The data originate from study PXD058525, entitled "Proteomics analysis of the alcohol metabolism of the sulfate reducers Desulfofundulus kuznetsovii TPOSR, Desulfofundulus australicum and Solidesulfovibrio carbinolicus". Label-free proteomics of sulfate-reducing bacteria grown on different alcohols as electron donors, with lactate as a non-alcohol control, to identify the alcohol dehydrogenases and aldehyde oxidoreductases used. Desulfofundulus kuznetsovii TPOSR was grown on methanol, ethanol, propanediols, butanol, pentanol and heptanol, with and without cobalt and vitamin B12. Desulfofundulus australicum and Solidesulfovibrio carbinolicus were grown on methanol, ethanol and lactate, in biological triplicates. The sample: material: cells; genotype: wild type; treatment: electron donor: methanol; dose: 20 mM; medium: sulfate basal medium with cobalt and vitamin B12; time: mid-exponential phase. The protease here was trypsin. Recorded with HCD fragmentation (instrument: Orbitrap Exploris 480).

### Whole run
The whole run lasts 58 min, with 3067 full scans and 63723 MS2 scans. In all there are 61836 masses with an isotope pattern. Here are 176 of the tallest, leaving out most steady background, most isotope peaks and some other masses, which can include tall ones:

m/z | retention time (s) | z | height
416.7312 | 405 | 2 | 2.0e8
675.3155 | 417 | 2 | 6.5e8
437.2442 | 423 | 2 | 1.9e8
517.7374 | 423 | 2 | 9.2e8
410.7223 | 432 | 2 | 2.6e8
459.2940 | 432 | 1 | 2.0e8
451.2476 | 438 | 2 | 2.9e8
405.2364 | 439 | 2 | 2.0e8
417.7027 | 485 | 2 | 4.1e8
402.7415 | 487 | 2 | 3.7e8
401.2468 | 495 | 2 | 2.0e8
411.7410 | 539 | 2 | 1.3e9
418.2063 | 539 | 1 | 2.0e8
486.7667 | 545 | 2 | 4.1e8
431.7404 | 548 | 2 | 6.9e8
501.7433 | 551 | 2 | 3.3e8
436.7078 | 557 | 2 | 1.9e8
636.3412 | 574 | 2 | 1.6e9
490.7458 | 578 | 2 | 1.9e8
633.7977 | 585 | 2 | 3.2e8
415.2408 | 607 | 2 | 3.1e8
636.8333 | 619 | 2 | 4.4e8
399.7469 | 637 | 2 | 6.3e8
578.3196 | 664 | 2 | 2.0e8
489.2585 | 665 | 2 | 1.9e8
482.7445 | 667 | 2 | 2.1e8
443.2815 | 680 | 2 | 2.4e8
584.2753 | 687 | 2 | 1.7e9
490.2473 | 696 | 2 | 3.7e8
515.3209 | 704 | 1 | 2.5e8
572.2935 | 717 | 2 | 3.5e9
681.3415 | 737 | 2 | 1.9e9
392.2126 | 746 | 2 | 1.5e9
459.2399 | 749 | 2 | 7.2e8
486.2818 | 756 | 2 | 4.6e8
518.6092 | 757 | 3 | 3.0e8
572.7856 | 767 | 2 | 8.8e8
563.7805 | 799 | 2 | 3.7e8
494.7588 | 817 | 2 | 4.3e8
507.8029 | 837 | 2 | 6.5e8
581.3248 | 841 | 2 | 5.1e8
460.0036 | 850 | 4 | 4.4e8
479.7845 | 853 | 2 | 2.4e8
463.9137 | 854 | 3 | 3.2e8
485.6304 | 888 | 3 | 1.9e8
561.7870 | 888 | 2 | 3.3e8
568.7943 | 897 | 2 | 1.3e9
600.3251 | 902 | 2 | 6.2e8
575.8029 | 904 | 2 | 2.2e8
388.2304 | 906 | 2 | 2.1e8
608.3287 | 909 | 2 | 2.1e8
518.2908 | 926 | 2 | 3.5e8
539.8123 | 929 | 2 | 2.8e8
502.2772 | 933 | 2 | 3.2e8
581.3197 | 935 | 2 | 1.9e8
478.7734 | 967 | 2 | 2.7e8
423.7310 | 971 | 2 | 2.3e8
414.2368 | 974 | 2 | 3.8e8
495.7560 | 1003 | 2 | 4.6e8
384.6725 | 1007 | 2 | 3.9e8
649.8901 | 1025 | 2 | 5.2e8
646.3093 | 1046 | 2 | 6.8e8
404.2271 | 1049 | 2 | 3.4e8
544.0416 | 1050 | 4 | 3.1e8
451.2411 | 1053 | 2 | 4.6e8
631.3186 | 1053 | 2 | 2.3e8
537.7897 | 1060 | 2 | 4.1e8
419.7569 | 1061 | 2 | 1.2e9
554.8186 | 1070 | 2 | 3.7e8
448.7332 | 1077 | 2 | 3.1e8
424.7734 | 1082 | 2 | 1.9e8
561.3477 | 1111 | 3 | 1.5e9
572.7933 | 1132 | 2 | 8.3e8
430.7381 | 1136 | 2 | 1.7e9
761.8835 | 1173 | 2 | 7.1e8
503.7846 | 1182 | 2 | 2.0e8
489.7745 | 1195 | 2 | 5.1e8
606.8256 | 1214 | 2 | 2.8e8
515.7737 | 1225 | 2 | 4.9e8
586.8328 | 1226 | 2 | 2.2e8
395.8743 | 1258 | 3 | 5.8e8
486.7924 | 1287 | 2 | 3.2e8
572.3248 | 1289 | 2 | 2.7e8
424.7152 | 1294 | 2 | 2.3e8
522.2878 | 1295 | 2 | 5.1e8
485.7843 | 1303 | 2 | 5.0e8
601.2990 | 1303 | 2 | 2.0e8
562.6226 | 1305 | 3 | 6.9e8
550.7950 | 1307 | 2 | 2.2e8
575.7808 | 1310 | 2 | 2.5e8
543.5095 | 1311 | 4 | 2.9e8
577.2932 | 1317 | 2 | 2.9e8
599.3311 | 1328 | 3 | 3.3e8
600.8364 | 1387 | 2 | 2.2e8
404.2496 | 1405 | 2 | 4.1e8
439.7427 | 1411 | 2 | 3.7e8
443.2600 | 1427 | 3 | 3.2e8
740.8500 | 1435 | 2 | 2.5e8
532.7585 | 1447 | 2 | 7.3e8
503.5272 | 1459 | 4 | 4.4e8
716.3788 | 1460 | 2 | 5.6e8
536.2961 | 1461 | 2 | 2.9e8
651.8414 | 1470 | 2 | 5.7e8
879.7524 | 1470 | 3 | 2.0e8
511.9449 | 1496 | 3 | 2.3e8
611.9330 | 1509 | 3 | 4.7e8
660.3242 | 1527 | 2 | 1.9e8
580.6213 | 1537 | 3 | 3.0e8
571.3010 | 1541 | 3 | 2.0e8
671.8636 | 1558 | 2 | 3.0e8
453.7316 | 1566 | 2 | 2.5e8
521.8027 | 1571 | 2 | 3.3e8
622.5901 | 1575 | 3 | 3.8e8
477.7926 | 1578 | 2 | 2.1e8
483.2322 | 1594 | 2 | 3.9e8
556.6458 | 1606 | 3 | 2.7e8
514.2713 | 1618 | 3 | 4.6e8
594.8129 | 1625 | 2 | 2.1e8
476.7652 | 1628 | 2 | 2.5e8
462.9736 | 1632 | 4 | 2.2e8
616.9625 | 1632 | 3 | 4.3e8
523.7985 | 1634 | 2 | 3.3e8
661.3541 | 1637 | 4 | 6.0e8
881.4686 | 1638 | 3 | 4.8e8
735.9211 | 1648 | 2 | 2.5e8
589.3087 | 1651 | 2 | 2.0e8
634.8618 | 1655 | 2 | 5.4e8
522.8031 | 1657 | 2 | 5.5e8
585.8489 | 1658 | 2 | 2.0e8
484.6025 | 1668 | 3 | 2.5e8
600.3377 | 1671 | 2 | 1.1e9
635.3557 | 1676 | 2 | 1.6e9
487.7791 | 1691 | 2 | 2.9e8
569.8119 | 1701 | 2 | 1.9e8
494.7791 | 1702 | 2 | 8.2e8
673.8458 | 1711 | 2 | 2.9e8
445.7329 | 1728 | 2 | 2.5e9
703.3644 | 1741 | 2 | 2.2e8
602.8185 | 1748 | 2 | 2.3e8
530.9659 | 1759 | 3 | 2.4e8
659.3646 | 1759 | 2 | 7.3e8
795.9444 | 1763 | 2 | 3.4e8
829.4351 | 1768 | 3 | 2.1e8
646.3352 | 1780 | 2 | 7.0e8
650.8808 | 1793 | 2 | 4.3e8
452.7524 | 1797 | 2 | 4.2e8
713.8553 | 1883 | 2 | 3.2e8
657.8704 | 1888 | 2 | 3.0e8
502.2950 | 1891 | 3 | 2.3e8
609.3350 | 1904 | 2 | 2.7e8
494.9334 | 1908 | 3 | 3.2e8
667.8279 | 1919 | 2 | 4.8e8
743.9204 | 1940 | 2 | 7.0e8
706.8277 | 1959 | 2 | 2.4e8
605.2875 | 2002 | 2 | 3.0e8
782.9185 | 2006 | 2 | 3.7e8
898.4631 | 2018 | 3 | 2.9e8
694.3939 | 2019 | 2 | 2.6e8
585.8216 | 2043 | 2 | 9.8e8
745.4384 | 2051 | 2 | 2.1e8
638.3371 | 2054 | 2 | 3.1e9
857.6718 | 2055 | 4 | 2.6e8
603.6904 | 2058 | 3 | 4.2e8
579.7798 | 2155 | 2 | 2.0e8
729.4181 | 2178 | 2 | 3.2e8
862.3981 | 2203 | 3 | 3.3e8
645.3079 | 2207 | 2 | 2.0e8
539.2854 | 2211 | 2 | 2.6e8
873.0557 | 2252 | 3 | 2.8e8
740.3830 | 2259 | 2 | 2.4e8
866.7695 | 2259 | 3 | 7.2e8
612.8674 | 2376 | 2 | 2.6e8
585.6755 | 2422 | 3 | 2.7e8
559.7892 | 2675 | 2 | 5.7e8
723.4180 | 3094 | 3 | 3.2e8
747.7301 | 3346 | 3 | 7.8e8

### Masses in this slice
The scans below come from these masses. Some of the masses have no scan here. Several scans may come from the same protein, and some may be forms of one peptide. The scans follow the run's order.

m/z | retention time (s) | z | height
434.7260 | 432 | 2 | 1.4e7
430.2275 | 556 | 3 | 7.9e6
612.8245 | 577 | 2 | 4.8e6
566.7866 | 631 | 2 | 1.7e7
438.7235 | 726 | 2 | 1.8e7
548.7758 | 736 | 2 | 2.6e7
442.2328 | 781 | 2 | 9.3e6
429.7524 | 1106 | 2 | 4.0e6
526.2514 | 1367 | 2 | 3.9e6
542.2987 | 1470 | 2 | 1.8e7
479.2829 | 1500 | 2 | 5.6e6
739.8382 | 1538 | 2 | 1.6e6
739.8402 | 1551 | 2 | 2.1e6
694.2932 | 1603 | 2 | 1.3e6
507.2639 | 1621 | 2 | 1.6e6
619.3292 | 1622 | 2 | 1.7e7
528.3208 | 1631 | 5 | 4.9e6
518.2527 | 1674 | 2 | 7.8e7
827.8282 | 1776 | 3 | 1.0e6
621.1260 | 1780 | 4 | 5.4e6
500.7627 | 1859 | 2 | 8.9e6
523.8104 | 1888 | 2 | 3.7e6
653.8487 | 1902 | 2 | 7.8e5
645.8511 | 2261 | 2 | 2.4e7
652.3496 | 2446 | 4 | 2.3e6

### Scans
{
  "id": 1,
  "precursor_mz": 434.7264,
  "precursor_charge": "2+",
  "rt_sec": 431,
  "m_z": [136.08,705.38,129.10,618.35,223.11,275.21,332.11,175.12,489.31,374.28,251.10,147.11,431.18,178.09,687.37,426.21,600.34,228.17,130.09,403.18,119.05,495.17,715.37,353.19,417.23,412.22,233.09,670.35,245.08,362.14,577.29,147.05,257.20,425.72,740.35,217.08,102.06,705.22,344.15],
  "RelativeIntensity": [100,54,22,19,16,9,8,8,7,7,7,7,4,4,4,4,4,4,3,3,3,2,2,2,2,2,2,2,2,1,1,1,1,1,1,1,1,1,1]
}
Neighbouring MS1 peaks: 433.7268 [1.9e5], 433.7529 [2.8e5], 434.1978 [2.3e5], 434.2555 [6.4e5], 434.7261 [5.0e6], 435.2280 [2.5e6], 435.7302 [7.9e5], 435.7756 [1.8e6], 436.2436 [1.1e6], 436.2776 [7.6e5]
Identified fragments: y1 = 147.11 | y2 = 275.21 | y3 = 374.28 | y4 = 489.31 | y5 = 618.35 | y6 = 705.38 | y6 2+ = 353.19 | b2 = 251.10 | b4 = 495.17 | y1-H2O = 129.10 | y1-NH3 = 130.09 | y2-H2O = 257.20 | y5-H2O = 600.34 | y6-H2O = 687.37 | b2-H2O = 233.09 | b3-H2O = 362.14 | a2 = 223.11 | precursor-H2O 2+ = 425.72 | precursor-NH3 2+ = 426.21 | internal SE = 217.08 | internal VK = 228.17 | internal ED = 245.08 | internal SED = 332.11 | internal EDV = 344.15 | internal SEDV = 431.18 | imm E = 102.06 | imm Y = 136.08
Best candidate: YSEDVKK
Confidence: 99%
Protein: Phenylacetate--CoA ligase family protein (C3Y92_07680, A0A4P6HKR7, Solidesulfovibrio carbinolicus)

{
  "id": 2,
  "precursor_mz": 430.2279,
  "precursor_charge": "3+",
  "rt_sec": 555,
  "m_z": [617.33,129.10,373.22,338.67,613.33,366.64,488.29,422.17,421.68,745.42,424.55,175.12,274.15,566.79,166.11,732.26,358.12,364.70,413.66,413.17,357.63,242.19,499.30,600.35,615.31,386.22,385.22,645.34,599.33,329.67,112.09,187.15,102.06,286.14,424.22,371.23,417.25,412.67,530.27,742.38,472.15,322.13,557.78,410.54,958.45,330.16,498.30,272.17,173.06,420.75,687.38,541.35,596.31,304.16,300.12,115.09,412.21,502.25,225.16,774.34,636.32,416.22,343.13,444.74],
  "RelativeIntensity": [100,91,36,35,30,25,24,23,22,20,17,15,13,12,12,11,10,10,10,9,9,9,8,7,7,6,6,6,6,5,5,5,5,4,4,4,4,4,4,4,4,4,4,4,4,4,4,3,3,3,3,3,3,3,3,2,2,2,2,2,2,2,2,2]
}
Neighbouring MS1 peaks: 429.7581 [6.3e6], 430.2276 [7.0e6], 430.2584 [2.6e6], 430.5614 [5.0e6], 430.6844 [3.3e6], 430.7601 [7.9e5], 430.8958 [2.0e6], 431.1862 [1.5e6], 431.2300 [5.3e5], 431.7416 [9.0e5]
Identified fragments: y1 = 175.12 | y2 2+ = 166.11 | y4 2+ = 274.15 | y5 2+ = 338.67 | y9 2+ = 566.79 | b3 = 385.22 | b4 = 498.30 | b5 = 613.33 | b6 = 742.38 | b8 = 958.45 | b9 2+ = 557.78 | y4-NH3 = 530.27 | y5-H2O 2+ = 329.67 | y5-NH3 2+ = 330.16 | y6-NH3 = 774.34 | b5-NH3 = 596.31 | precursor-H2O 3+ = 424.22 | precursor-NH3 3+ = 424.55 | imm E = 102.06 | imm R-NH3 = 112.09
Best candidate: REVLDESERR
Confidence: 99%
Protein: Phenylacetate--CoA ligase family protein (C3Y92_07680, A0A4P6HKR7, Solidesulfovibrio carbinolicus)

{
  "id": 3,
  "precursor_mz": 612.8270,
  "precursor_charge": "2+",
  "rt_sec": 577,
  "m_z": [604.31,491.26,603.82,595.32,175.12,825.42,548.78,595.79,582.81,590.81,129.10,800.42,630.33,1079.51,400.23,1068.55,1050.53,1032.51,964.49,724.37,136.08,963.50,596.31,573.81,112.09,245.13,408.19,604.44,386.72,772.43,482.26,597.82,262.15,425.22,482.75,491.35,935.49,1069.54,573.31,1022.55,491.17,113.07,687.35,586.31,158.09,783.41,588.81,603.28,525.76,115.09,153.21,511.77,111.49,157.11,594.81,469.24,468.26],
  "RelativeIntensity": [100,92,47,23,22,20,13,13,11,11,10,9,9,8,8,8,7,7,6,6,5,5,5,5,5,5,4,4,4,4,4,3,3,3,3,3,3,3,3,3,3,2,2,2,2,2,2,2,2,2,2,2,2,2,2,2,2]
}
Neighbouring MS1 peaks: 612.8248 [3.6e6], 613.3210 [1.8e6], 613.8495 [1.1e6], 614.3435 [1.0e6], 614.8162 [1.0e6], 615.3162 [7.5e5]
Identified fragments: y1 = 175.12 | y2 = 262.15 | y3 = 425.22 | y5 = 595.32 | y6 = 724.37 | y7 = 825.42 | y8 2+ = 491.26 | y9 2+ = 548.78 | b3 = 400.23 | b5 = 630.33 | b6 = 687.35 | b7 = 800.42 | b8 = 963.50 | b8 2+ = 482.26 | b9 = 1050.53 | b9 2+ = 525.76 | y1-H2O = 157.11 | y1-NH3 = 158.09 | y2-NH3 = 245.13 | y3-NH3 = 408.19 | y8-NH3 = 964.49 | y8-NH3 2+ = 482.75 | y9-NH3 = 1079.51 | b7-NH3 = 783.41 | b9-H2O = 1032.51 | precursor-H2O 2+ = 603.82 | precursor-NH3 2+ = 604.31 | imm R-NH3 = 112.09 | imm Y = 136.08
Best candidate: KDRTEGIYSR
Confidence: 99%
Protein: Phenylacetate--CoA ligase family protein (C3Y92_07680, A0A4P6HKR7, Solidesulfovibrio carbinolicus)

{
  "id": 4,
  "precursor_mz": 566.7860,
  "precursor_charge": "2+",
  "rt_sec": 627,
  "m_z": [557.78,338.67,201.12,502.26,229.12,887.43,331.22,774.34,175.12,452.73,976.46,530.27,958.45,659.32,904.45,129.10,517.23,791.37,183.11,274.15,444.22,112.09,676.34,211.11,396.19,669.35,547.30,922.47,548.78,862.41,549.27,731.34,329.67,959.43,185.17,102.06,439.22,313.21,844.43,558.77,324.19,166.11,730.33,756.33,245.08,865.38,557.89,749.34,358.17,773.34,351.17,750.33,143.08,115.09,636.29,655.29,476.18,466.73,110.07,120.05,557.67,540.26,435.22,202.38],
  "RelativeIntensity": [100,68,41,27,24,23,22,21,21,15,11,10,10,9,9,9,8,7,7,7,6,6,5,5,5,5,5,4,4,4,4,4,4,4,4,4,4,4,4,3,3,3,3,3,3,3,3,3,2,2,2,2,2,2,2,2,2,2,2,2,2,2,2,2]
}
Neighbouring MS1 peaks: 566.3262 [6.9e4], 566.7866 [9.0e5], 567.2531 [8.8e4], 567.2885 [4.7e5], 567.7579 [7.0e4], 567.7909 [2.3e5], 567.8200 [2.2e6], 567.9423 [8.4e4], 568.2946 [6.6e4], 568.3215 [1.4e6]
Against scan 2, the neutral mass is about 156.10 Da lighter. Recurring here: that scan's y1, y4 2+ and y5 2+. Moved by the same mass: scan 2's b3 to 229.12 (b2 here).
Identified fragments: y1 = 175.12 | y2 = 331.22 | y4 = 547.30 | y4 2+ = 274.15 | y5 = 676.34 | y5 2+ = 338.67 | y6 = 791.37 | y6 2+ = 396.19 | y7 = 904.45 | y7 2+ = 452.73 | y8 2+ = 502.26 | b2 = 229.12 | b8 = 958.45 | y2-H2O = 313.21 | y4-NH3 = 530.27 | y5-NH3 = 659.32 | y5-H2O 2+ = 329.67 | y6-NH3 = 774.34 | y7-NH3 = 887.43 | y7-NH3 2+ = 444.22 | b2-H2O = 211.11 | b3-H2O = 324.19 | b4-H2O = 439.22 | a1 = 102.06 | a2 = 201.12 | precursor-H2O 2+ = 557.78 | internal DE = 245.08 | imm R-NH3 = 112.09
Best candidate: EVLDESERR
Confidence: 99%
Protein: Phenylacetate--CoA ligase family protein (C3Y92_07680, A0A4P6HKR7, Solidesulfovibrio carbinolicus)

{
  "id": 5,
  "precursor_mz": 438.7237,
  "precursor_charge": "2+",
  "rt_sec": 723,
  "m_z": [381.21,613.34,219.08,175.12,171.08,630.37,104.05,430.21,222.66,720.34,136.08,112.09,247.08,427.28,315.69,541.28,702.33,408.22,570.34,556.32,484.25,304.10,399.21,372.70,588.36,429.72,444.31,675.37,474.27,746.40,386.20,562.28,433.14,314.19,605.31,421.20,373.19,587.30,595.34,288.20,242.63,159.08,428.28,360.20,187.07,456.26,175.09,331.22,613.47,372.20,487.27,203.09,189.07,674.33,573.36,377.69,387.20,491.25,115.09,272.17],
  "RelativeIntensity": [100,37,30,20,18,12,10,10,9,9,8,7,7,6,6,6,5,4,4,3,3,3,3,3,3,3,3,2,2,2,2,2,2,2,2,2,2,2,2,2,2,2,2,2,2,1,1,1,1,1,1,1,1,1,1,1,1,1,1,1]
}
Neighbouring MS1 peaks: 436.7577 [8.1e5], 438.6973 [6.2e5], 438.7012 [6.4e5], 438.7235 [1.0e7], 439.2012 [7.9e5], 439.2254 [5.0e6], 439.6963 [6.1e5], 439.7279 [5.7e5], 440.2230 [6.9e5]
Identified fragments: y1 = 175.12 | y2 = 331.22 | y3 = 444.31 | y5 = 630.37 | y5 2+ = 315.69 | y6 2+ = 381.21 | b2 = 247.08 | b3 = 304.10 | b4 = 433.14 | b6 = 702.33 | y2-NH3 = 314.19 | y3-NH3 = 427.28 | y4-NH3 = 556.32 | y5-NH3 = 613.34 | y6-H2O 2+ = 372.20 | y6-NH3 2+ = 372.70 | a2 = 219.08 | a6 = 674.33 | precursor-H2O 2+ = 429.72 | precursor-NH3 2+ = 430.21 | internal GE-CO = 159.08 | internal GE = 187.07 | internal MG = 189.07 | internal GELR = 456.26 | imm M = 104.05 | imm R-NH3 = 112.09
Best candidate: DMGELRR
Confidence: 99%
Protein: Phenylacetate--CoA ligase family protein (C3Y92_07680, A0A4P6HKR7, Solidesulfovibrio carbinolicus)

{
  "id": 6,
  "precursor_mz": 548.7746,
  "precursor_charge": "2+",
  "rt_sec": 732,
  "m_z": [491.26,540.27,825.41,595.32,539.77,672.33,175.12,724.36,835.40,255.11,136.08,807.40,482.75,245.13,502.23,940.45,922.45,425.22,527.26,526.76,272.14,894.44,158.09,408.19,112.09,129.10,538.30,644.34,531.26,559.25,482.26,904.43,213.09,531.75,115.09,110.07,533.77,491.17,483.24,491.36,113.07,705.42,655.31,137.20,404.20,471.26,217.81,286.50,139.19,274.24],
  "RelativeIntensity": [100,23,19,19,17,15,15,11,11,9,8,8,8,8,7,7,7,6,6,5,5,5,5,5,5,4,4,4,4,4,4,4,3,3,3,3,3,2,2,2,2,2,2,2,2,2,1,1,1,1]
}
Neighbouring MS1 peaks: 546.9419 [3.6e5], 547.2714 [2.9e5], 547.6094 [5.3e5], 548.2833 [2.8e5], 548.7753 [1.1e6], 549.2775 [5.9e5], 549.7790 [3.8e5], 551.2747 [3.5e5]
Compared with scan 3, the neutral mass is about 128.10 Da lighter. Recurring here: that scan's y1, y3, y5, y6, y7 and y8 2+. Moved by the same mass: scan 3's b3 to 272.14 (b2 here), b5 to 502.23 (b4 here), b6 to 559.25 (b5 here), b7 to 672.33 (b6 here), b8 to 835.40 (b7 here).
Identified fragments: y1 = 175.12 | y3 = 425.22 | y4 = 538.30 | y5 = 595.32 | y6 = 724.36 | y7 = 825.41 | y8 2+ = 491.26 | b2 = 272.14 | b4 = 502.23 | b5 = 559.25 | b6 = 672.33 | b7 = 835.40 | y1-NH3 = 158.09 | y2-NH3 = 245.13 | y3-NH3 = 408.19 | y7-H2O = 807.40 | y7-H2O 2+ = 404.20 | y8-H2O 2+ = 482.26 | y8-NH3 2+ = 482.75 | b2-NH3 = 255.11 | b6-NH3 = 655.31 | b8-H2O = 904.43 | a6 = 644.34 | precursor-H2O 2+ = 539.77 | precursor-NH3 2+ = 540.27 | imm R-NH3 = 112.09 | imm Y = 136.08
Best candidate: DRTEGIYSR
Confidence: 99%
Protein: Phenylacetate--CoA ligase family protein (C3Y92_07680, A0A4P6HKR7, Solidesulfovibrio carbinolicus)

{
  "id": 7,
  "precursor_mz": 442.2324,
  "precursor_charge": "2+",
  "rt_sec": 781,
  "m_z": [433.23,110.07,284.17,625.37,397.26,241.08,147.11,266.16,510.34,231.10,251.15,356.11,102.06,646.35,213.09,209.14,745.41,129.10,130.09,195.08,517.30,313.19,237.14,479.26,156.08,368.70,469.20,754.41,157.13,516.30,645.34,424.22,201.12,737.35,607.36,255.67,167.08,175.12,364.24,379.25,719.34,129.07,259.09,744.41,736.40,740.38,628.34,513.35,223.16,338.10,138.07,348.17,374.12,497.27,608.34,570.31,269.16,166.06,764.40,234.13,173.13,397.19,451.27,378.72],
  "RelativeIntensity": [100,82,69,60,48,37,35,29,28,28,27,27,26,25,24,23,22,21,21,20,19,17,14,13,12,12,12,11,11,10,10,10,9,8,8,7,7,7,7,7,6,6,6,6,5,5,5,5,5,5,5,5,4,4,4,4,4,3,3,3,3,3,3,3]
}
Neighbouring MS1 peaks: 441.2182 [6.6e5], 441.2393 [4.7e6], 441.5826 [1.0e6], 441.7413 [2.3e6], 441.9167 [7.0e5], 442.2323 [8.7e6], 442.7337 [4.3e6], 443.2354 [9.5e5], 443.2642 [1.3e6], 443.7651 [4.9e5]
Identified fragments: y1 = 147.11 | y2 = 284.17 | y3 = 397.26 | y4 = 510.34 | y4 2+ = 255.67 | y5 = 625.37 | y5 2+ = 313.19 | y6 = 754.41 | b2 = 259.09 | b3 = 374.12 | b6 = 737.35 | y1-H2O = 129.10 | y1-NH3 = 130.09 | y2-H2O = 266.16 | y5-H2O = 607.36 | y5-NH3 = 608.34 | y6-H2O = 736.40 | y6-H2O 2+ = 368.70 | b2-H2O = 241.08 | b3-H2O = 356.11 | b4-H2O = 469.20 | b6-H2O = 719.34 | a1 = 102.06 | a2 = 231.10 | precursor-H2O 2+ = 433.23 | internal LH-CO = 223.16 | internal LH = 251.15 | internal LLH = 364.24 | internal DLLH = 479.26 | imm H = 110.07
Best candidate: EEDLLHK
Confidence: 99%
Protein: Phenylacetate--CoA ligase family protein (C3Y92_07680, A0A4P6HKR7, Solidesulfovibrio carbinolicus)

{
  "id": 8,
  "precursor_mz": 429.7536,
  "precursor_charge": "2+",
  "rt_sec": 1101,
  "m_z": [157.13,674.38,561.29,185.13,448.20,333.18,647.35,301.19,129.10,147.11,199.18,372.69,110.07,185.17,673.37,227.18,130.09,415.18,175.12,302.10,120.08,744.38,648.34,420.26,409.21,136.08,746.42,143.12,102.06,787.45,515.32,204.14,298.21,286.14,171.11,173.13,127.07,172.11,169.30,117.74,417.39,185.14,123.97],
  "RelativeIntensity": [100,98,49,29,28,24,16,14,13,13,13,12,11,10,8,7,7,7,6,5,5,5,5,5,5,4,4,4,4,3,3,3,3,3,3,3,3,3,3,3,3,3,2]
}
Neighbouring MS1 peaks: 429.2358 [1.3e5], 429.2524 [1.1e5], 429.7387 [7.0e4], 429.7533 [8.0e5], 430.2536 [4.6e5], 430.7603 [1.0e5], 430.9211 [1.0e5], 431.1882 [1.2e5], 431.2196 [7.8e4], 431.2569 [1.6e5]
Identified fragments: y1 = 147.11 | y3 = 333.18 | y4 = 448.20 | y5 = 561.29 | y6 = 674.38 | b2 = 185.13 | b3 = 298.21 | y1-H2O = 129.10 | y1-NH3 = 130.09 | a2 = 157.13 | internal II-CO = 199.18 | internal II = 227.18 | internal LDG = 286.14 | internal DGE = 302.10 | internal LDGE = 415.18 | imm E = 102.06
Best candidate: AIILDGEK
Confidence: 99%
Protein: Menaquinol oxidoreductase (C3Y92_18540, A0A4P6HUG8, Solidesulfovibrio carbinolicus)

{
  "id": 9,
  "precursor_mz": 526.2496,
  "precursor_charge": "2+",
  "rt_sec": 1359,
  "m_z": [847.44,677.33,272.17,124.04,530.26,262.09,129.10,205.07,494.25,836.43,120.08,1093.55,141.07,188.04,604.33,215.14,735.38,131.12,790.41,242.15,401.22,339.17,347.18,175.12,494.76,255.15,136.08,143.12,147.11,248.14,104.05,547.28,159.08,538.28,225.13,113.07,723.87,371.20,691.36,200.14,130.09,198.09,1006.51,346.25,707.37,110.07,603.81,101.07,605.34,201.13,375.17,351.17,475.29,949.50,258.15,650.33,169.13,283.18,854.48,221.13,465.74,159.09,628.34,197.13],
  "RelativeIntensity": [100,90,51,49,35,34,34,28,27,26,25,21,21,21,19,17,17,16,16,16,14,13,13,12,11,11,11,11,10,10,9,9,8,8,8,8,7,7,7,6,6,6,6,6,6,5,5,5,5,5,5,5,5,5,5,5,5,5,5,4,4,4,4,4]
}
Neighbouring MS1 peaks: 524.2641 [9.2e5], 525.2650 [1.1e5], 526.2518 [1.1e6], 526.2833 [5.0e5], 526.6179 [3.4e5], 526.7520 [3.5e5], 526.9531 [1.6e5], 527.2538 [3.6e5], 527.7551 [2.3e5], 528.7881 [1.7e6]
Identified fragments: y1 = 175.12 | y2 = 272.17 | y3 = 401.22 | y4 = 530.26 | y5 = 677.33 | y5 2+ = 339.17 | y6 = 790.41 | y7 = 847.44 | b2 = 205.07 | b3 = 262.09 | y2-NH3 = 255.15 | b2-CH4SO = 141.07 | b3-CH4SO = 198.09 | precursor-CH4SO 2+ = 494.25 | imm M = 104.05 | imm F = 120.08
Best candidate: GM(ox)GLFEEPR
Confidence: 99%
Protein: Menaquinol oxidoreductase (C3Y92_18540, A0A4P6HUG8, Solidesulfovibrio carbinolicus)
Probable co-eluting peptide: LQEISGLTMEEAKK (3+, m/z 526.28): y1 = 147.11 | b2 = 242.15 | y3 = 346.25 | b3 = 371.20 | y4 = 475.29 | y5 = 604.33 | b6 = 628.34 | y6 = 735.38 | y8 = 949.50 | y10 = 1093.55

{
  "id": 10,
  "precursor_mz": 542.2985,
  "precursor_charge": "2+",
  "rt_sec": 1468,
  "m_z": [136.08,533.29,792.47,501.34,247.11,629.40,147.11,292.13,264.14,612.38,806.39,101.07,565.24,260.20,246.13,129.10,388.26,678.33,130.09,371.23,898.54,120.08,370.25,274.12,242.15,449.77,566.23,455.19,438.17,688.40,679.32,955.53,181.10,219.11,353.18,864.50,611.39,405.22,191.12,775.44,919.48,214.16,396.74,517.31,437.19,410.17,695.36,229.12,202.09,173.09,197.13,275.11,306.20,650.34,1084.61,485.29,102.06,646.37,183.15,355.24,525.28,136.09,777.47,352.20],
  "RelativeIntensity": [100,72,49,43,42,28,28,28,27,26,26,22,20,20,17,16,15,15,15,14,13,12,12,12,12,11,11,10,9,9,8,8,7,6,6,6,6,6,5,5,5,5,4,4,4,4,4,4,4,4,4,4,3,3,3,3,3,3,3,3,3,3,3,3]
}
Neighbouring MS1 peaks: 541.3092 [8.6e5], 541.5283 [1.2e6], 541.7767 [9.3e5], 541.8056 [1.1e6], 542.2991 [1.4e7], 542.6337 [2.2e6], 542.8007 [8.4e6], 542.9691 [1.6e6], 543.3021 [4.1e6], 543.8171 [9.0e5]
Identified fragments: y1 = 147.11 | y2 = 260.20 | y4 = 501.34 | y5 = 629.40 | y6 = 792.47 | y6 2+ = 396.74 | y7 = 955.53 | b2 = 292.13 | b3 = 455.19 | y1-H2O = 129.10 | y1-NH3 = 130.09 | y3-NH3 = 371.23 | y5-NH3 = 612.38 | y6-NH3 = 775.44 | b2-H2O = 274.12 | b2-NH3 = 275.11 | b3-H2O = 437.19 | b3-NH3 = 438.17 | b4-H2O = 565.24 | b4-NH3 = 566.23 | b5-H2O = 678.33 | b5-NH3 = 679.32 | b6-H2O = 806.39 | b7-H2O = 919.48 | a1 = 101.07 | a2 = 264.14 | precursor-H2O 2+ = 533.29 | internal QI-CO = 214.16 | internal QI = 242.15 | internal IQI = 355.24 | internal YQI = 405.22 | imm Y = 136.08
Best candidate: QYYQIQIK
Confidence: 99%
Protein: Phenylacetate--CoA ligase family protein (C3Y92_07680, A0A4P6HKR7, Solidesulfovibrio carbinolicus)

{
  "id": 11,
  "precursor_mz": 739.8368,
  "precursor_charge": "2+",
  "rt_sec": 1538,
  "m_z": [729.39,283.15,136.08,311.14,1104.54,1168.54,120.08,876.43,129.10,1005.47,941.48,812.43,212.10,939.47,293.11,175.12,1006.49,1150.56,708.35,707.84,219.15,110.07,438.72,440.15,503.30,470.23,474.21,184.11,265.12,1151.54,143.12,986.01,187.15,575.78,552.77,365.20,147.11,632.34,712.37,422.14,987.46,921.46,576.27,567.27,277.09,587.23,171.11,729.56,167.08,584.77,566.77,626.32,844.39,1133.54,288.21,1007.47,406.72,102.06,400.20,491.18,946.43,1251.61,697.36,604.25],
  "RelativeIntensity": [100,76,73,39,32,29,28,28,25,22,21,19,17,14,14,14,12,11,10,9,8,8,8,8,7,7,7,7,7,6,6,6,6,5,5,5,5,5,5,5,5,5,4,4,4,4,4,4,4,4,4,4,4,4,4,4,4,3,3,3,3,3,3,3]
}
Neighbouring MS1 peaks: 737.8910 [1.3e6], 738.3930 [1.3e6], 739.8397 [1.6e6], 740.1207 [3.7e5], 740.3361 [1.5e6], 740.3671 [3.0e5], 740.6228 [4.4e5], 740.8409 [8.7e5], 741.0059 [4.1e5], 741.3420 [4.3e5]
Identified fragments: y1 = 175.12 | y2 = 288.21 | y4 = 503.30 | y5 = 632.34 | y6 = 729.39 | y6 2+ = 365.20 | y7 = 876.43 | y7 2+ = 438.72 | y8 = 1005.47 | y9 = 1168.54 | y9 2+ = 584.77 | b2 = 311.14 | b3 = 474.21 | y6-NH3 = 712.37 | y7-CH4SO = 812.43 | y8-CH4SO = 941.48 | y8-H2O = 987.46 | y9-CH4SO = 1104.54 | y10-CH4SO = 1251.61 | a2 = 283.15 | precursor-CH4SO 2+ = 707.84 | internal YE-CO = 265.12 | internal EM(ox) = 277.09 | internal YE = 293.11 | internal YEM(ox)-H2O = 422.14 | internal YEM(ox) = 440.15 | imm E = 102.06 | imm F = 120.08 | imm Y = 136.08 | precursor-CH4SO 2+ M+1 = 708.35
Best candidate: YFYEM(ox)PENTIR
Confidence: 99%
Protein: Menaquinol oxidoreductase (C3Y92_18540, A0A4P6HUG8, Solidesulfovibrio carbinolicus)

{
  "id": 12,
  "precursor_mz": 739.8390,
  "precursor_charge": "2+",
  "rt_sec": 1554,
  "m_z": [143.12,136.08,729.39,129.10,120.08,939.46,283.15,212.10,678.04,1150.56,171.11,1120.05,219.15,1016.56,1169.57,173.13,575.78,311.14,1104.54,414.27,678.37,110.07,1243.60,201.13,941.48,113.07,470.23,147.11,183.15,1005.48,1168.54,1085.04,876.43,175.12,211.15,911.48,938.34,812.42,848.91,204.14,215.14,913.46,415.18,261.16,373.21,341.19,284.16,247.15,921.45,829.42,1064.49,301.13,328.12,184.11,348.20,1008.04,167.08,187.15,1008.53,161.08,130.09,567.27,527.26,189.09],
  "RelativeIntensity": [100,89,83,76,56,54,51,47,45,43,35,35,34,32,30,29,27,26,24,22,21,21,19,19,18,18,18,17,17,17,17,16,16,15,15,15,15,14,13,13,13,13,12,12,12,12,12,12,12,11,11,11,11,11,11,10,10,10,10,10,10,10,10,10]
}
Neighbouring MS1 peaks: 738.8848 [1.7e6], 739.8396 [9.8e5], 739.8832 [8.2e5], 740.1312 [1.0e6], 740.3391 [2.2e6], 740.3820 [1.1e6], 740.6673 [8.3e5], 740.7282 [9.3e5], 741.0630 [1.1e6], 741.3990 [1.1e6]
Same precursor as scan 11 and at about the same time. Recurring here: scan 11's b2, y1, y6, y7, y8 and y9.
Identified fragments: y1 = 175.12 | y6 = 729.39 | y7 = 876.43 | y8 = 1005.48 | y9 = 1168.54 | b2 = 311.14 | y8-CH4SO = 941.48 | y9-CH4SO = 1104.54 | a2 = 283.15 | imm F = 120.08 | imm Y = 136.08
Best candidate: YFYEM(ox)PENTIR
Confidence: 99%
Protein: Menaquinol oxidoreductase (C3Y92_18540, A0A4P6HUG8, Solidesulfovibrio carbinolicus)

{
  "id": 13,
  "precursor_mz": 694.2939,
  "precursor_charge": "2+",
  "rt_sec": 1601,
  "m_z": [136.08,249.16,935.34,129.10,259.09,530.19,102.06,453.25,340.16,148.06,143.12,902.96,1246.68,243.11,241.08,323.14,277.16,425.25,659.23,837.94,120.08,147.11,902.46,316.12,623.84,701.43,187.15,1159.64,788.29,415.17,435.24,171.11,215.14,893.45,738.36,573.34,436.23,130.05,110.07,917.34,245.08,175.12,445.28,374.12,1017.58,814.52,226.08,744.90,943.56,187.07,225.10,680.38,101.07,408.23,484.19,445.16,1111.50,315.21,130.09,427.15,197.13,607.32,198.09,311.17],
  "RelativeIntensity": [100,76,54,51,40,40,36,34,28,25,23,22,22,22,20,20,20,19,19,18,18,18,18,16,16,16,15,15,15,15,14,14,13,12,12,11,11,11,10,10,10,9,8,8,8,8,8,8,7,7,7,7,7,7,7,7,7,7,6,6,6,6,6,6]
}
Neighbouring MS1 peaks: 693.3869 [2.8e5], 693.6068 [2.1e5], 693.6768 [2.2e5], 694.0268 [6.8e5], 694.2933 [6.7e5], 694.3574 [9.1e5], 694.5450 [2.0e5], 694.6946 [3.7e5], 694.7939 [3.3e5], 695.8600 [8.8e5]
Identified fragments: y1 = 148.06 | y8 = 935.34 | b2 = 243.11 | b3 = 340.16 | b4 = 453.25 | b6 = 607.32 | b7 = 738.36 | y1-H2O = 130.05 | y2-H2O = 259.09 | b2-H2O = 225.10 | b2-NH3 = 226.08 | b3-NH3 = 323.14 | b4-H2O = 435.24 | b4-NH3 = 436.23 | a1 = 101.07 | a4 = 425.25 | internal EDE = 374.12 | internal PGME = 415.17 | internal PGMED = 530.19 | imm E = 102.06
Best candidate: QNPLPGMEDEEE
Confidence: 99%
Protein: Menaquinol oxidoreductase (C3Y92_18540, A0A4P6HUG8, Solidesulfovibrio carbinolicus)
Probable co-eluting peptide: YLEGEELSSEEIKQGLQK (3+, m/z 694.02): y1 = 147.11 | b2 = 277.16 | y4 = 445.28 | y5 = 573.34 | y6 = 701.43 | y7 = 814.52 | y8 = 943.56 | y10 = 1159.64

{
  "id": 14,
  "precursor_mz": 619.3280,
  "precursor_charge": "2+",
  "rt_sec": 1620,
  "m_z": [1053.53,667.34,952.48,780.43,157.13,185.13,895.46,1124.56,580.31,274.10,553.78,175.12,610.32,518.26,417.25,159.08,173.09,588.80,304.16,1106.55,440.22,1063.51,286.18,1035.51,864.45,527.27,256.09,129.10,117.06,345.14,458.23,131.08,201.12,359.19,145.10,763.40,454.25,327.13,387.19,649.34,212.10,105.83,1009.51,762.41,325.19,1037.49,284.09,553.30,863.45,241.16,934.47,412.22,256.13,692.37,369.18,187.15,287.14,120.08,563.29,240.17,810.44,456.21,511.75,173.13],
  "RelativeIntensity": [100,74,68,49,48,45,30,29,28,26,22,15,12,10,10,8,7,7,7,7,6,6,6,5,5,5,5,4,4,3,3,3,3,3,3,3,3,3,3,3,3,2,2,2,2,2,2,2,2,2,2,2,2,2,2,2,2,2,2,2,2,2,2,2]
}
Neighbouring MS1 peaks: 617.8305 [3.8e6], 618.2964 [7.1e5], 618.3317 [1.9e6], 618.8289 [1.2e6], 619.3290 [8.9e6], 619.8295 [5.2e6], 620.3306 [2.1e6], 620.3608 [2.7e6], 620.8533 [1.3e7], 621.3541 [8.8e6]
Identified fragments: y1 = 175.12 | y2 = 304.16 | y3 = 417.25 | y4 = 580.31 | y5 = 667.34 | y6 = 780.43 | y7 = 895.46 | y8 = 952.48 | y9 = 1053.53 | y9 2+ = 527.27 | y10 = 1124.56 | b2 = 185.13 | b3 = 286.18 | b5 = 458.23 | y2-NH3 = 287.14 | y4-NH3 = 563.29 | y5-H2O = 649.34 | y6-H2O = 762.41 | y6-NH3 = 763.40 | y8-H2O = 934.47 | y9-H2O = 1035.51 | y9-H2O 2+ = 518.26 | y10-H2O = 1106.55 | y10-H2O 2+ = 553.78 | b4-H2O = 325.19 | b5-H2O = 440.22 | b6-H2O = 553.30 | a2 = 157.13 | precursor-H2O 2+ = 610.32 | internal TG-CO = 131.08 | internal AT-CO = 145.10 | internal TG = 159.08 | internal AT = 173.09 | internal LS-CO = 173.13 | internal LS = 201.12 | internal TGD-H2O = 256.09 | internal TGD = 274.10 | internal ATGD = 345.14 | internal TGDL = 387.19
Best candidate: LATGDLSYIER
Confidence: 99%
Protein: Phenylacetate--CoA ligase family protein (C3Y92_07680, A0A4P6HKR7, Solidesulfovibrio carbinolicus)

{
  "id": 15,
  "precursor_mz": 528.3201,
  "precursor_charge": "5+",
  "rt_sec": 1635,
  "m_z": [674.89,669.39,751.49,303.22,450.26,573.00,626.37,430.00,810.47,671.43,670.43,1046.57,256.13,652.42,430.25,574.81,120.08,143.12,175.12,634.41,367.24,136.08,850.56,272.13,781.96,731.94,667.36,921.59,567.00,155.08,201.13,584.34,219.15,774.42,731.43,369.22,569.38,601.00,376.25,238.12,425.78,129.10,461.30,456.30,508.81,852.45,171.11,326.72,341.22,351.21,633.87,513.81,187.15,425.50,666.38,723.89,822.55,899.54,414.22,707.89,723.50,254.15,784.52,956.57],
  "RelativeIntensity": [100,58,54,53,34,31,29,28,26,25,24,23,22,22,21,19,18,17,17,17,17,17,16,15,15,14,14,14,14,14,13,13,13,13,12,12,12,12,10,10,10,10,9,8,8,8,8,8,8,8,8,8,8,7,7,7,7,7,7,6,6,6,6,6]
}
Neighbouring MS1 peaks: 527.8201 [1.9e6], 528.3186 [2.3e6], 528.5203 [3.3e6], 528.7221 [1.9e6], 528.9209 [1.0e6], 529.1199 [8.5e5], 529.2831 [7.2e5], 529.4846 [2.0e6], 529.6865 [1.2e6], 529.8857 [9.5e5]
Identified fragments: y1 = 175.12 | y2 = 303.22 | y8 2+ = 513.81 | y10 2+ = 626.37 | y11 2+ = 674.89 | y11 3+ = 450.26 | y12 2+ = 731.43 | y13 2+ = 781.96 | y14 2+ = 810.47 | y15 3+ = 573.00 | b3 = 367.24 | b6 = 652.42 | b6 2+ = 326.72 | b7 = 751.49 | b7 2+ = 376.25 | b8 = 850.56 | b8 2+ = 425.78 | b9 = 921.59 | b9 2+ = 461.30 | y11-NH3 2+ = 666.38 | b6-H2O = 634.41 | a7 = 723.50 | internal VA-CO = 143.12 | internal PG = 155.08 | internal VA = 171.11 | internal TV = 201.13 | internal PGT-H2O = 238.12 | internal PGT = 256.13 | internal PGTL = 369.22
Best candidate: LRPALTVVAPGTLPPQIRPIEDKR
Confidence: 99%
Protein: Phenylacetate--CoA ligase family protein (C3Y92_07680, A0A4P6HKR7, Solidesulfovibrio carbinolicus)
Probable co-eluting peptide: VGDITLAPIR (2+, m/z 527.82): b3 = 272.13 | y4 = 456.30 | y5 = 569.38 | y6 = 670.43

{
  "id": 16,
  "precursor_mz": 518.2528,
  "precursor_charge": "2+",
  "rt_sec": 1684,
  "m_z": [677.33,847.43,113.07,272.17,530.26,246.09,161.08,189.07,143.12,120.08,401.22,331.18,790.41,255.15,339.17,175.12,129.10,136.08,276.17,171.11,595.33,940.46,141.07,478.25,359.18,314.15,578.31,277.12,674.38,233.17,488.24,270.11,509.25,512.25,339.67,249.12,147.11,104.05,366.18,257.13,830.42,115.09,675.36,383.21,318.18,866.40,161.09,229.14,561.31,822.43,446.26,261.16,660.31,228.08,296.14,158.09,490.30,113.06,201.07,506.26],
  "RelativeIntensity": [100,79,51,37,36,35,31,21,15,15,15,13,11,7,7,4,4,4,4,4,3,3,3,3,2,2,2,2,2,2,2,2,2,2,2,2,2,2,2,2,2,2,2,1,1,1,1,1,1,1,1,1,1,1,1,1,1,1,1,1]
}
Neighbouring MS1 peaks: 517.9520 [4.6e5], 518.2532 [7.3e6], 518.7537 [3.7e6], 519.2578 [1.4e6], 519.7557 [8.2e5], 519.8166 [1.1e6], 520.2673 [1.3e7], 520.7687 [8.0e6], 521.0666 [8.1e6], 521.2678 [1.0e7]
Relative to scan 9, the neutral mass is about 15.99 Da lighter. Shared peaks include that scan's y1, y2, y3, y4, y5, y5 2+, y6 and y7. Shifted by that mass: that scan's b2 to 189.07, b3 to 246.09.
Identified fragments: y1 = 175.12 | y2 = 272.17 | y3 = 401.22 | y4 = 530.26 | y5 = 677.33 | y5 2+ = 339.17 | y6 = 790.41 | y7 = 847.43 | b2 = 189.07 | b3 = 246.09 | b4 = 359.18 | y1-NH3 = 158.09 | y2-NH3 = 255.15 | y3-H2O = 383.21 | y4-H2O = 512.25 | y5-NH3 = 660.31 | y7-NH3 = 830.42 | b3-H2O = 228.08 | a2 = 161.08 | a4 = 331.18 | precursor-H2O 2+ = 509.25 | internal GL-CO = 143.12 | internal GL = 171.11 | internal FE-CO = 249.12 | internal FE = 277.12 | internal GLF = 318.18 | imm M = 104.05 | imm F = 120.08
Best candidate: GMGLFEEPR
Confidence: 99%
Protein: Menaquinol oxidoreductase (C3Y92_18540, A0A4P6HUG8, Solidesulfovibrio carbinolicus)

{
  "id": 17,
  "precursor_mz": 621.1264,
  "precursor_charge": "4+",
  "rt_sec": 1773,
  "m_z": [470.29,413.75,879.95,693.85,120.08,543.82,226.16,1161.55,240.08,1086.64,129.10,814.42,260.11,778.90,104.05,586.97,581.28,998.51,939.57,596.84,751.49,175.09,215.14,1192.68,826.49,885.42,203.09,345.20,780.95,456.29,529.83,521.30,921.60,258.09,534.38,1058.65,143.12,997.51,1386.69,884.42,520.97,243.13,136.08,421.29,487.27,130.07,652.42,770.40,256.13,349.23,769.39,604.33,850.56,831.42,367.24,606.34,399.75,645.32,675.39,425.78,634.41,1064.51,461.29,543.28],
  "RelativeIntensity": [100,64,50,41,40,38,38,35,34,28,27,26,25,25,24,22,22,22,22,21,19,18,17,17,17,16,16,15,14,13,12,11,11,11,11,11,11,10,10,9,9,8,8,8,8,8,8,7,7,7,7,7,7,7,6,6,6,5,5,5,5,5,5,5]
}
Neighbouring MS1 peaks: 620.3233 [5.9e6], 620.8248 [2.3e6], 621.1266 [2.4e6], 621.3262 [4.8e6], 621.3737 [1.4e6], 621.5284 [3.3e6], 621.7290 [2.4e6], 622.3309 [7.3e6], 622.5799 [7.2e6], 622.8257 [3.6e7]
Against scan 15, this peptide measures about 156.09 Da lighter. Shared peaks include scan 15's b3, b6, b7, b8, b8 2+ and b9. Moved by the same mass, divided by the ion's charge: that scan's y11 2+ to 596.84 (y10 2+ here), y15 3+ to 520.97 (y14 3+ here).
Identified fragments: y10 = 1192.68 | y10 2+ = 596.84 | y14 2+ = 780.95 | y14 3+ = 520.97 | b3 = 367.24 | b6 = 652.42 | b7 = 751.49 | b8 = 850.56 | b8 2+ = 425.78 | b9 = 921.60 | y1-H2O = 129.10 | b6-H2O = 634.41 | b11-NH3 = 1058.65 | b11-NH3 2+ = 529.83 | y14 3+ M+1 = 521.30
Best candidate: LRPALTVVAPGTLPPQIRPIEDK
Confidence: 90%
Protein: Phenylacetate--CoA ligase family protein (C3Y92_07680, A0A4P6HKR7, Solidesulfovibrio carbinolicus)

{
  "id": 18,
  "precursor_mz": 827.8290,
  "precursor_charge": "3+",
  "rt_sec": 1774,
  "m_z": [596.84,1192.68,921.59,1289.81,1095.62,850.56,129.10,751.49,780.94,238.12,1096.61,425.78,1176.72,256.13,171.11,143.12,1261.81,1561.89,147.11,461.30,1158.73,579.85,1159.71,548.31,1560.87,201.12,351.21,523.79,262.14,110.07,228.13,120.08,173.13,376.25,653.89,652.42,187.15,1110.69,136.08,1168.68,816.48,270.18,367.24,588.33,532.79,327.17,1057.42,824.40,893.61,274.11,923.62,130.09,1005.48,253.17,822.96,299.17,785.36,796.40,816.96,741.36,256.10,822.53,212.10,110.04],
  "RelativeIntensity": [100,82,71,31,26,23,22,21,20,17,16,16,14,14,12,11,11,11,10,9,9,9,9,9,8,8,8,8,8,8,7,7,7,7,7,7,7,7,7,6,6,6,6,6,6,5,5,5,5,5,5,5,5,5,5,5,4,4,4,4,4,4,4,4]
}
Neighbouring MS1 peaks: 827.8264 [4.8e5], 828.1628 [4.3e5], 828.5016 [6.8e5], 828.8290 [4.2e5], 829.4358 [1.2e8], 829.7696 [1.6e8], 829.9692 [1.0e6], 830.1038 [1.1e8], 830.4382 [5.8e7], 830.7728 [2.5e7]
Same neutral mass as scan 17, in a different charge state and at about the same time. The peaks in common include that scan's b6, b7, b8, b8 2+, b9, y10, y10 2+ and y14 2+.
Identified fragments: y1 = 147.11 | y2 = 262.14 | y9 = 1095.62 | y9 2+ = 548.31 | y10 = 1192.68 | y10 2+ = 596.84 | y14 = 1560.87 | y14 2+ = 780.94 | y15 2+ = 816.48 | b6 = 652.42 | b7 = 751.49 | b7 2+ = 376.25 | b8 = 850.56 | b8 2+ = 425.78 | b9 = 921.59 | b9 2+ = 461.30 | b12 = 1176.72 | b13 = 1289.81 | y1-H2O = 129.10 | y1-NH3 = 130.09 | y10-NH3 2+ = 588.33 | b2-NH3 = 253.17 | b12-NH3 = 1159.71 | b12-H2O 2+ = 579.85 | a13 = 1261.81 | internal VA-CO = 143.12 | internal VA = 171.11 | internal TV-CO = 173.13 | internal TV = 201.12 | internal PGT-H2O = 238.12 | internal PGT = 256.13 | internal VVA = 270.18 | internal APGT = 327.17
Best candidate: LRPALTVVAPGTLPPQIRPIEDK
Confidence: 90%
Protein: Phenylacetate--CoA ligase family protein (C3Y92_07680, A0A4P6HKR7, Solidesulfovibrio carbinolicus)

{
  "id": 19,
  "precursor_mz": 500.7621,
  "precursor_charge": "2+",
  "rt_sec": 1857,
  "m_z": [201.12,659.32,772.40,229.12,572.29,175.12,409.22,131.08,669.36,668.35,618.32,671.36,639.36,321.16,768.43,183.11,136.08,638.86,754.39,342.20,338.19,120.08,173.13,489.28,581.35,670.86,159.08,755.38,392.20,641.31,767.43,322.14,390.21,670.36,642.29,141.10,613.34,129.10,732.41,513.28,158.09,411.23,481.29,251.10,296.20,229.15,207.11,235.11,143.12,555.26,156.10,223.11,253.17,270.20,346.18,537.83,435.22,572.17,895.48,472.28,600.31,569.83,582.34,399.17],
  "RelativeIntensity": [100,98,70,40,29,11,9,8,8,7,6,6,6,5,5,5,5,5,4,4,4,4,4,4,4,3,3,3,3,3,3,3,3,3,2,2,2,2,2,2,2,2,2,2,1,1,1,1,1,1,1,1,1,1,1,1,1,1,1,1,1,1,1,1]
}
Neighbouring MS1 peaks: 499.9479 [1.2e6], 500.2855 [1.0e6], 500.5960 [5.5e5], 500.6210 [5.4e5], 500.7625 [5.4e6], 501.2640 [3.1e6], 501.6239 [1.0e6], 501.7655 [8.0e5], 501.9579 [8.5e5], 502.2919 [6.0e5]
Identified fragments: y1 = 175.12 | y2 = 338.19 | y3 = 409.22 | y4 = 572.29 | y5 = 659.32 | y6 = 772.40 | b2 = 229.12 | b3 = 342.20 | y1-NH3 = 158.09 | y2-NH3 = 321.16 | y3-NH3 = 392.20 | y4-NH3 = 555.26 | y5-H2O = 641.31 | y5-NH3 = 642.29 | y6-H2O = 754.39 | y6-NH3 = 755.38 | b4-H2O = 411.23 | a2 = 201.12 | internal YA-CO = 207.11 | internal SY-CO = 223.11 | internal YA = 235.11 | internal SY = 251.10 | internal SYA = 322.14 | imm Y = 136.08
Best candidate: DLLSYAYR
Confidence: 99%
Protein: Phenylacetate--CoA ligase family protein (C3Y92_07680, A0A4P6HKR7, Solidesulfovibrio carbinolicus)
Probable co-eluting peptide: LRPWDVIEVSQR (3+, m/z 499.95): b2 = 270.20 | y3 = 390.21 | y4 = 489.28 | y5 = 618.32 | b5 = 668.35 | b6 = 767.43

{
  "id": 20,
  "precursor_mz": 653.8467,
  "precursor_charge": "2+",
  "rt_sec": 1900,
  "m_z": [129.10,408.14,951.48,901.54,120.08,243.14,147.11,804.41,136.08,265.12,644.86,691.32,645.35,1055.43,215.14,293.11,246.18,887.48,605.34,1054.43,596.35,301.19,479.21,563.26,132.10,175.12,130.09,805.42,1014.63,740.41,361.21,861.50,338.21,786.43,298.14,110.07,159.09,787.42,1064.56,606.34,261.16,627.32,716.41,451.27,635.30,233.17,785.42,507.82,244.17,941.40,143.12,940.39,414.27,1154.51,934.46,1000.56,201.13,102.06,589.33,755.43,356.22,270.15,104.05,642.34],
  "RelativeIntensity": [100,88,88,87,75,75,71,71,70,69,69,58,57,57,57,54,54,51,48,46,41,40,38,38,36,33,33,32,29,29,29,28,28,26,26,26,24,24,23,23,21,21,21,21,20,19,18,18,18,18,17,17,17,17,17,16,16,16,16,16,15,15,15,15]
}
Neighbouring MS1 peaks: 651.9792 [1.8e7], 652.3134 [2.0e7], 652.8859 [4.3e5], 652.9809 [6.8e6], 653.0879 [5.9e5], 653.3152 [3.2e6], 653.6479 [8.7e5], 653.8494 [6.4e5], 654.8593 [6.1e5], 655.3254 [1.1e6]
Identified fragments: y1 = 175.12 | y5 = 563.26 | y6 = 691.32 | y7 = 804.41 | y8 = 951.48 | y9 = 1064.56 | b2 = 243.14 | b3 = 356.22 | y6-CH4SO = 627.32 | y7-CH4SO = 740.41 | y8-CH4SO = 887.48 | y8-NH3 = 934.46 | y9-CH4SO = 1000.56 | b3-H2O = 338.21 | a1 = 102.06 | a2 = 215.14 | imm M = 104.05 | imm F = 120.08
Best candidate: ELIFLQSM(ox)GPR
Confidence: 99%
Protein: Phenylacetate--CoA ligase family protein (C3Y92_07680, A0A4P6HKR7, Solidesulfovibrio carbinolicus)

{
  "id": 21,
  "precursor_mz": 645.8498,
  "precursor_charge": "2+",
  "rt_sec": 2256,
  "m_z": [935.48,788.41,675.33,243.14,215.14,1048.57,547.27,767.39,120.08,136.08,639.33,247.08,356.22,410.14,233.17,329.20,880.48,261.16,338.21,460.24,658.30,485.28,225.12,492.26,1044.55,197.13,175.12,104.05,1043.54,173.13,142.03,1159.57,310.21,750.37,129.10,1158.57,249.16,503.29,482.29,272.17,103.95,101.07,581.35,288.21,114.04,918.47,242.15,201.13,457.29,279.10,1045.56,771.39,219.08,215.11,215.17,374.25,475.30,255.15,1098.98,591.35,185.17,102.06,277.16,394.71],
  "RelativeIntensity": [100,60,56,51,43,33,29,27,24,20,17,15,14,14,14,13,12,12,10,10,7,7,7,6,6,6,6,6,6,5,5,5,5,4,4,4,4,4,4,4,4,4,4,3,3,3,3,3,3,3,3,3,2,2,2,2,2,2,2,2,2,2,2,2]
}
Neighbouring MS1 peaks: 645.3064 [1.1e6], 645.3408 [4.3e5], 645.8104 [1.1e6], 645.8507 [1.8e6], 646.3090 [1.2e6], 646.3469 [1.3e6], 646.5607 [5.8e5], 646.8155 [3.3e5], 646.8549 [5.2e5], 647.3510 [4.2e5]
Compared with scan 20, the neutral mass is about 15.99 Da lighter. Recurring here: that scan's b2, b3 and y1. Shifted by that mass: that scan's y5 to 547.27, y6 to 675.33, y7 to 788.41, y8 to 935.48, y9 to 1048.57.
Identified fragments: y1 = 175.12 | y2 = 272.17 | y3 = 329.20 | y4 = 460.24 | y5 = 547.27 | y6 = 675.33 | y7 = 788.41 | y7 2+ = 394.71 | y8 = 935.48 | y9 = 1048.57 | b2 = 243.14 | b3 = 356.22 | b4 = 503.29 | y2-NH3 = 255.15 | y6-NH3 = 658.30 | y7-NH3 = 771.39 | b2-H2O = 225.12 | b3-H2O = 338.21 | b4-H2O = 485.28 | a1 = 102.06 | a2 = 215.14 | a4 = 475.30 | internal SM = 219.08 | internal IF-CO = 233.17 | internal LQ = 242.15 | internal IF = 261.16 | internal LIF = 374.25 | imm Q = 101.07 | imm M = 104.05 | imm F = 120.08
Best candidate: ELIFLQSMGPR
Confidence: 99%
Protein: Phenylacetate--CoA ligase family protein (C3Y92_07680, A0A4P6HKR7, Solidesulfovibrio carbinolicus)
Probable co-eluting peptide: MDYLQFSVMR (2+, m/z 645.31): b2 = 247.08 | b3 = 410.14 | y4 = 492.26 | y5 = 639.33 | y6 = 767.39 | y7 = 880.48 | y8 = 1043.54 | y9 = 1158.57

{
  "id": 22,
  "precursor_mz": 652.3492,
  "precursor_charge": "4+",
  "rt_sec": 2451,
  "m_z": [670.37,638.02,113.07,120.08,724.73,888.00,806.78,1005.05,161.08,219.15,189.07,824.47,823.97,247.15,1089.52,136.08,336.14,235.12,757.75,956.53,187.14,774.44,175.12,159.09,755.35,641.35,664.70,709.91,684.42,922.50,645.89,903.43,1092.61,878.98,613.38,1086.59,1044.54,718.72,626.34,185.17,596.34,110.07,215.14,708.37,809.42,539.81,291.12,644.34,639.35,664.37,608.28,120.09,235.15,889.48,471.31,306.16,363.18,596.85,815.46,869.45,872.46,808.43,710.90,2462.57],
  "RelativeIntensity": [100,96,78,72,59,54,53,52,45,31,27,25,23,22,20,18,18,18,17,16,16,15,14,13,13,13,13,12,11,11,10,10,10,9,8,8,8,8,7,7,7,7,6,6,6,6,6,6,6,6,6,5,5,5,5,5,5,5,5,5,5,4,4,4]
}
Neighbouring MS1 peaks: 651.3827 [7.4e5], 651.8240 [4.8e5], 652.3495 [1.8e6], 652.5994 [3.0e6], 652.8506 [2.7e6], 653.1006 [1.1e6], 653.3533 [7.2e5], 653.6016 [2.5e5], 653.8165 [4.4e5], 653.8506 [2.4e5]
Identified fragments: y1 = 175.12 | y8 2+ = 539.81 | y10 2+ = 645.89 | y11 2+ = 709.91 | y12 2+ = 774.44 | y13 2+ = 823.97 | y14 2+ = 888.00 | y15 2+ = 956.53 | y15 3+ = 638.02 | y16 2+ = 1005.05 | y16 3+ = 670.37 | y17 2+ = 1086.59 | y17 3+ = 724.73 | y18 3+ = 757.75 | y19 3+ = 806.78 | b2 = 189.07 | b3 = 336.14 | y13-NH3 2+ = 815.46 | a2 = 161.08 | internal IT-CO = 187.14 | internal IT = 215.14 | internal FV-CO = 219.15 | internal PH = 235.12 | internal FV = 247.15 | internal PHQ = 363.18 | imm H = 110.07 | imm F = 120.08 | imm Y = 136.08 | y13 2+ M+1 = 824.47
Best candidate: GMFVYPHQVEQVITRFEEIKR
Confidence: 99%
Protein: Phenylacetate--CoA ligase family protein (C3Y92_07680, A0A4P6HKR7, Solidesulfovibrio carbinolicus)

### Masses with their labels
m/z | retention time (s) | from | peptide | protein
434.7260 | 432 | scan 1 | YSEDVKK | Phenylacetate--CoA ligase family protein (A0A4P6HKR7)
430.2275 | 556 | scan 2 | REVLDESERR | Phenylacetate--CoA ligase family protein (A0A4P6HKR7)
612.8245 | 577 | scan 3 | KDRTEGIYSR | Phenylacetate--CoA ligase family protein (A0A4P6HKR7)
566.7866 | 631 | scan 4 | EVLDESERR | Phenylacetate--CoA ligase family protein (A0A4P6HKR7)
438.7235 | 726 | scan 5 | DMGELRR | Phenylacetate--CoA ligase family protein (A0A4P6HKR7)
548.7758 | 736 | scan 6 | DRTEGIYSR | Phenylacetate--CoA ligase family protein (A0A4P6HKR7)
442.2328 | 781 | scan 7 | EEDLLHK | Phenylacetate--CoA ligase family protein (A0A4P6HKR7)
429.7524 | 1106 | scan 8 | AIILDGEK | Menaquinol oxidoreductase (A0A4P6HUG8)
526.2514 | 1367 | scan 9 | GM(ox)GLFEEPR | Menaquinol oxidoreductase (A0A4P6HUG8)
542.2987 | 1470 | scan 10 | QYYQIQIK | Phenylacetate--CoA ligase family protein (A0A4P6HKR7)
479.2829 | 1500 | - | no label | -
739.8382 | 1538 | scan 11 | YFYEM(ox)PENTIR | Menaquinol oxidoreductase (A0A4P6HUG8)
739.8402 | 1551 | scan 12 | YFYEM(ox)PENTIR | Menaquinol oxidoreductase (A0A4P6HUG8)
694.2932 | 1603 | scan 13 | QNPLPGMEDEEE | Menaquinol oxidoreductase (A0A4P6HUG8)
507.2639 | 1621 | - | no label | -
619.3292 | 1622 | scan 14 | LATGDLSYIER | Phenylacetate--CoA ligase family protein (A0A4P6HKR7)
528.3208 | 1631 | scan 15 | LRPALTVVAPGTLPPQIRPIEDKR | Phenylacetate--CoA ligase family protein (A0A4P6HKR7)
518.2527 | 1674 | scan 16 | GMGLFEEPR | Menaquinol oxidoreductase (A0A4P6HUG8)
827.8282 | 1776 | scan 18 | LRPALTVVAPGTLPPQIRPIEDK | Phenylacetate--CoA ligase family protein (A0A4P6HKR7)
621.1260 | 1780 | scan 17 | LRPALTVVAPGTLPPQIRPIEDK | Phenylacetate--CoA ligase family protein (A0A4P6HKR7)
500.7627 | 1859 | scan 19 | DLLSYAYR | Phenylacetate--CoA ligase family protein (A0A4P6HKR7)
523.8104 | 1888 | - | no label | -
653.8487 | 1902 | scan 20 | ELIFLQSM(ox)GPR | Phenylacetate--CoA ligase family protein (A0A4P6HKR7)
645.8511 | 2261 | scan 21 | ELIFLQSMGPR | Phenylacetate--CoA ligase family protein (A0A4P6HKR7)
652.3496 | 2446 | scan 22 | GMFVYPHQVEQVITRFEEIKR | Phenylacetate--CoA ligase family protein (A0A4P6HKR7)

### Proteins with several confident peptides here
- Scans 1, 2, 3, 4, 5, 6, 7, 10, 14, 15, 17, 18, 19, 20, 21 and 22: 14 peptides of Phenylacetate--CoA ligase family protein (C3Y92_07680, A0A4P6HKR7, Solidesulfovibrio carbinolicus). These scans cover residues 4-46, 74-84, 92-98, 299-309, 336-356, 382-388 and 395-418 of its 421 residues.
- Scans 8, 9, 11, 12, 13 and 16: 4 peptides of Menaquinol oxidoreductase (C3Y92_18540, A0A4P6HUG8, Solidesulfovibrio carbinolicus). These scans cover residues 406-414, 423-433, 511-518 and 526-537 of its 537 residues.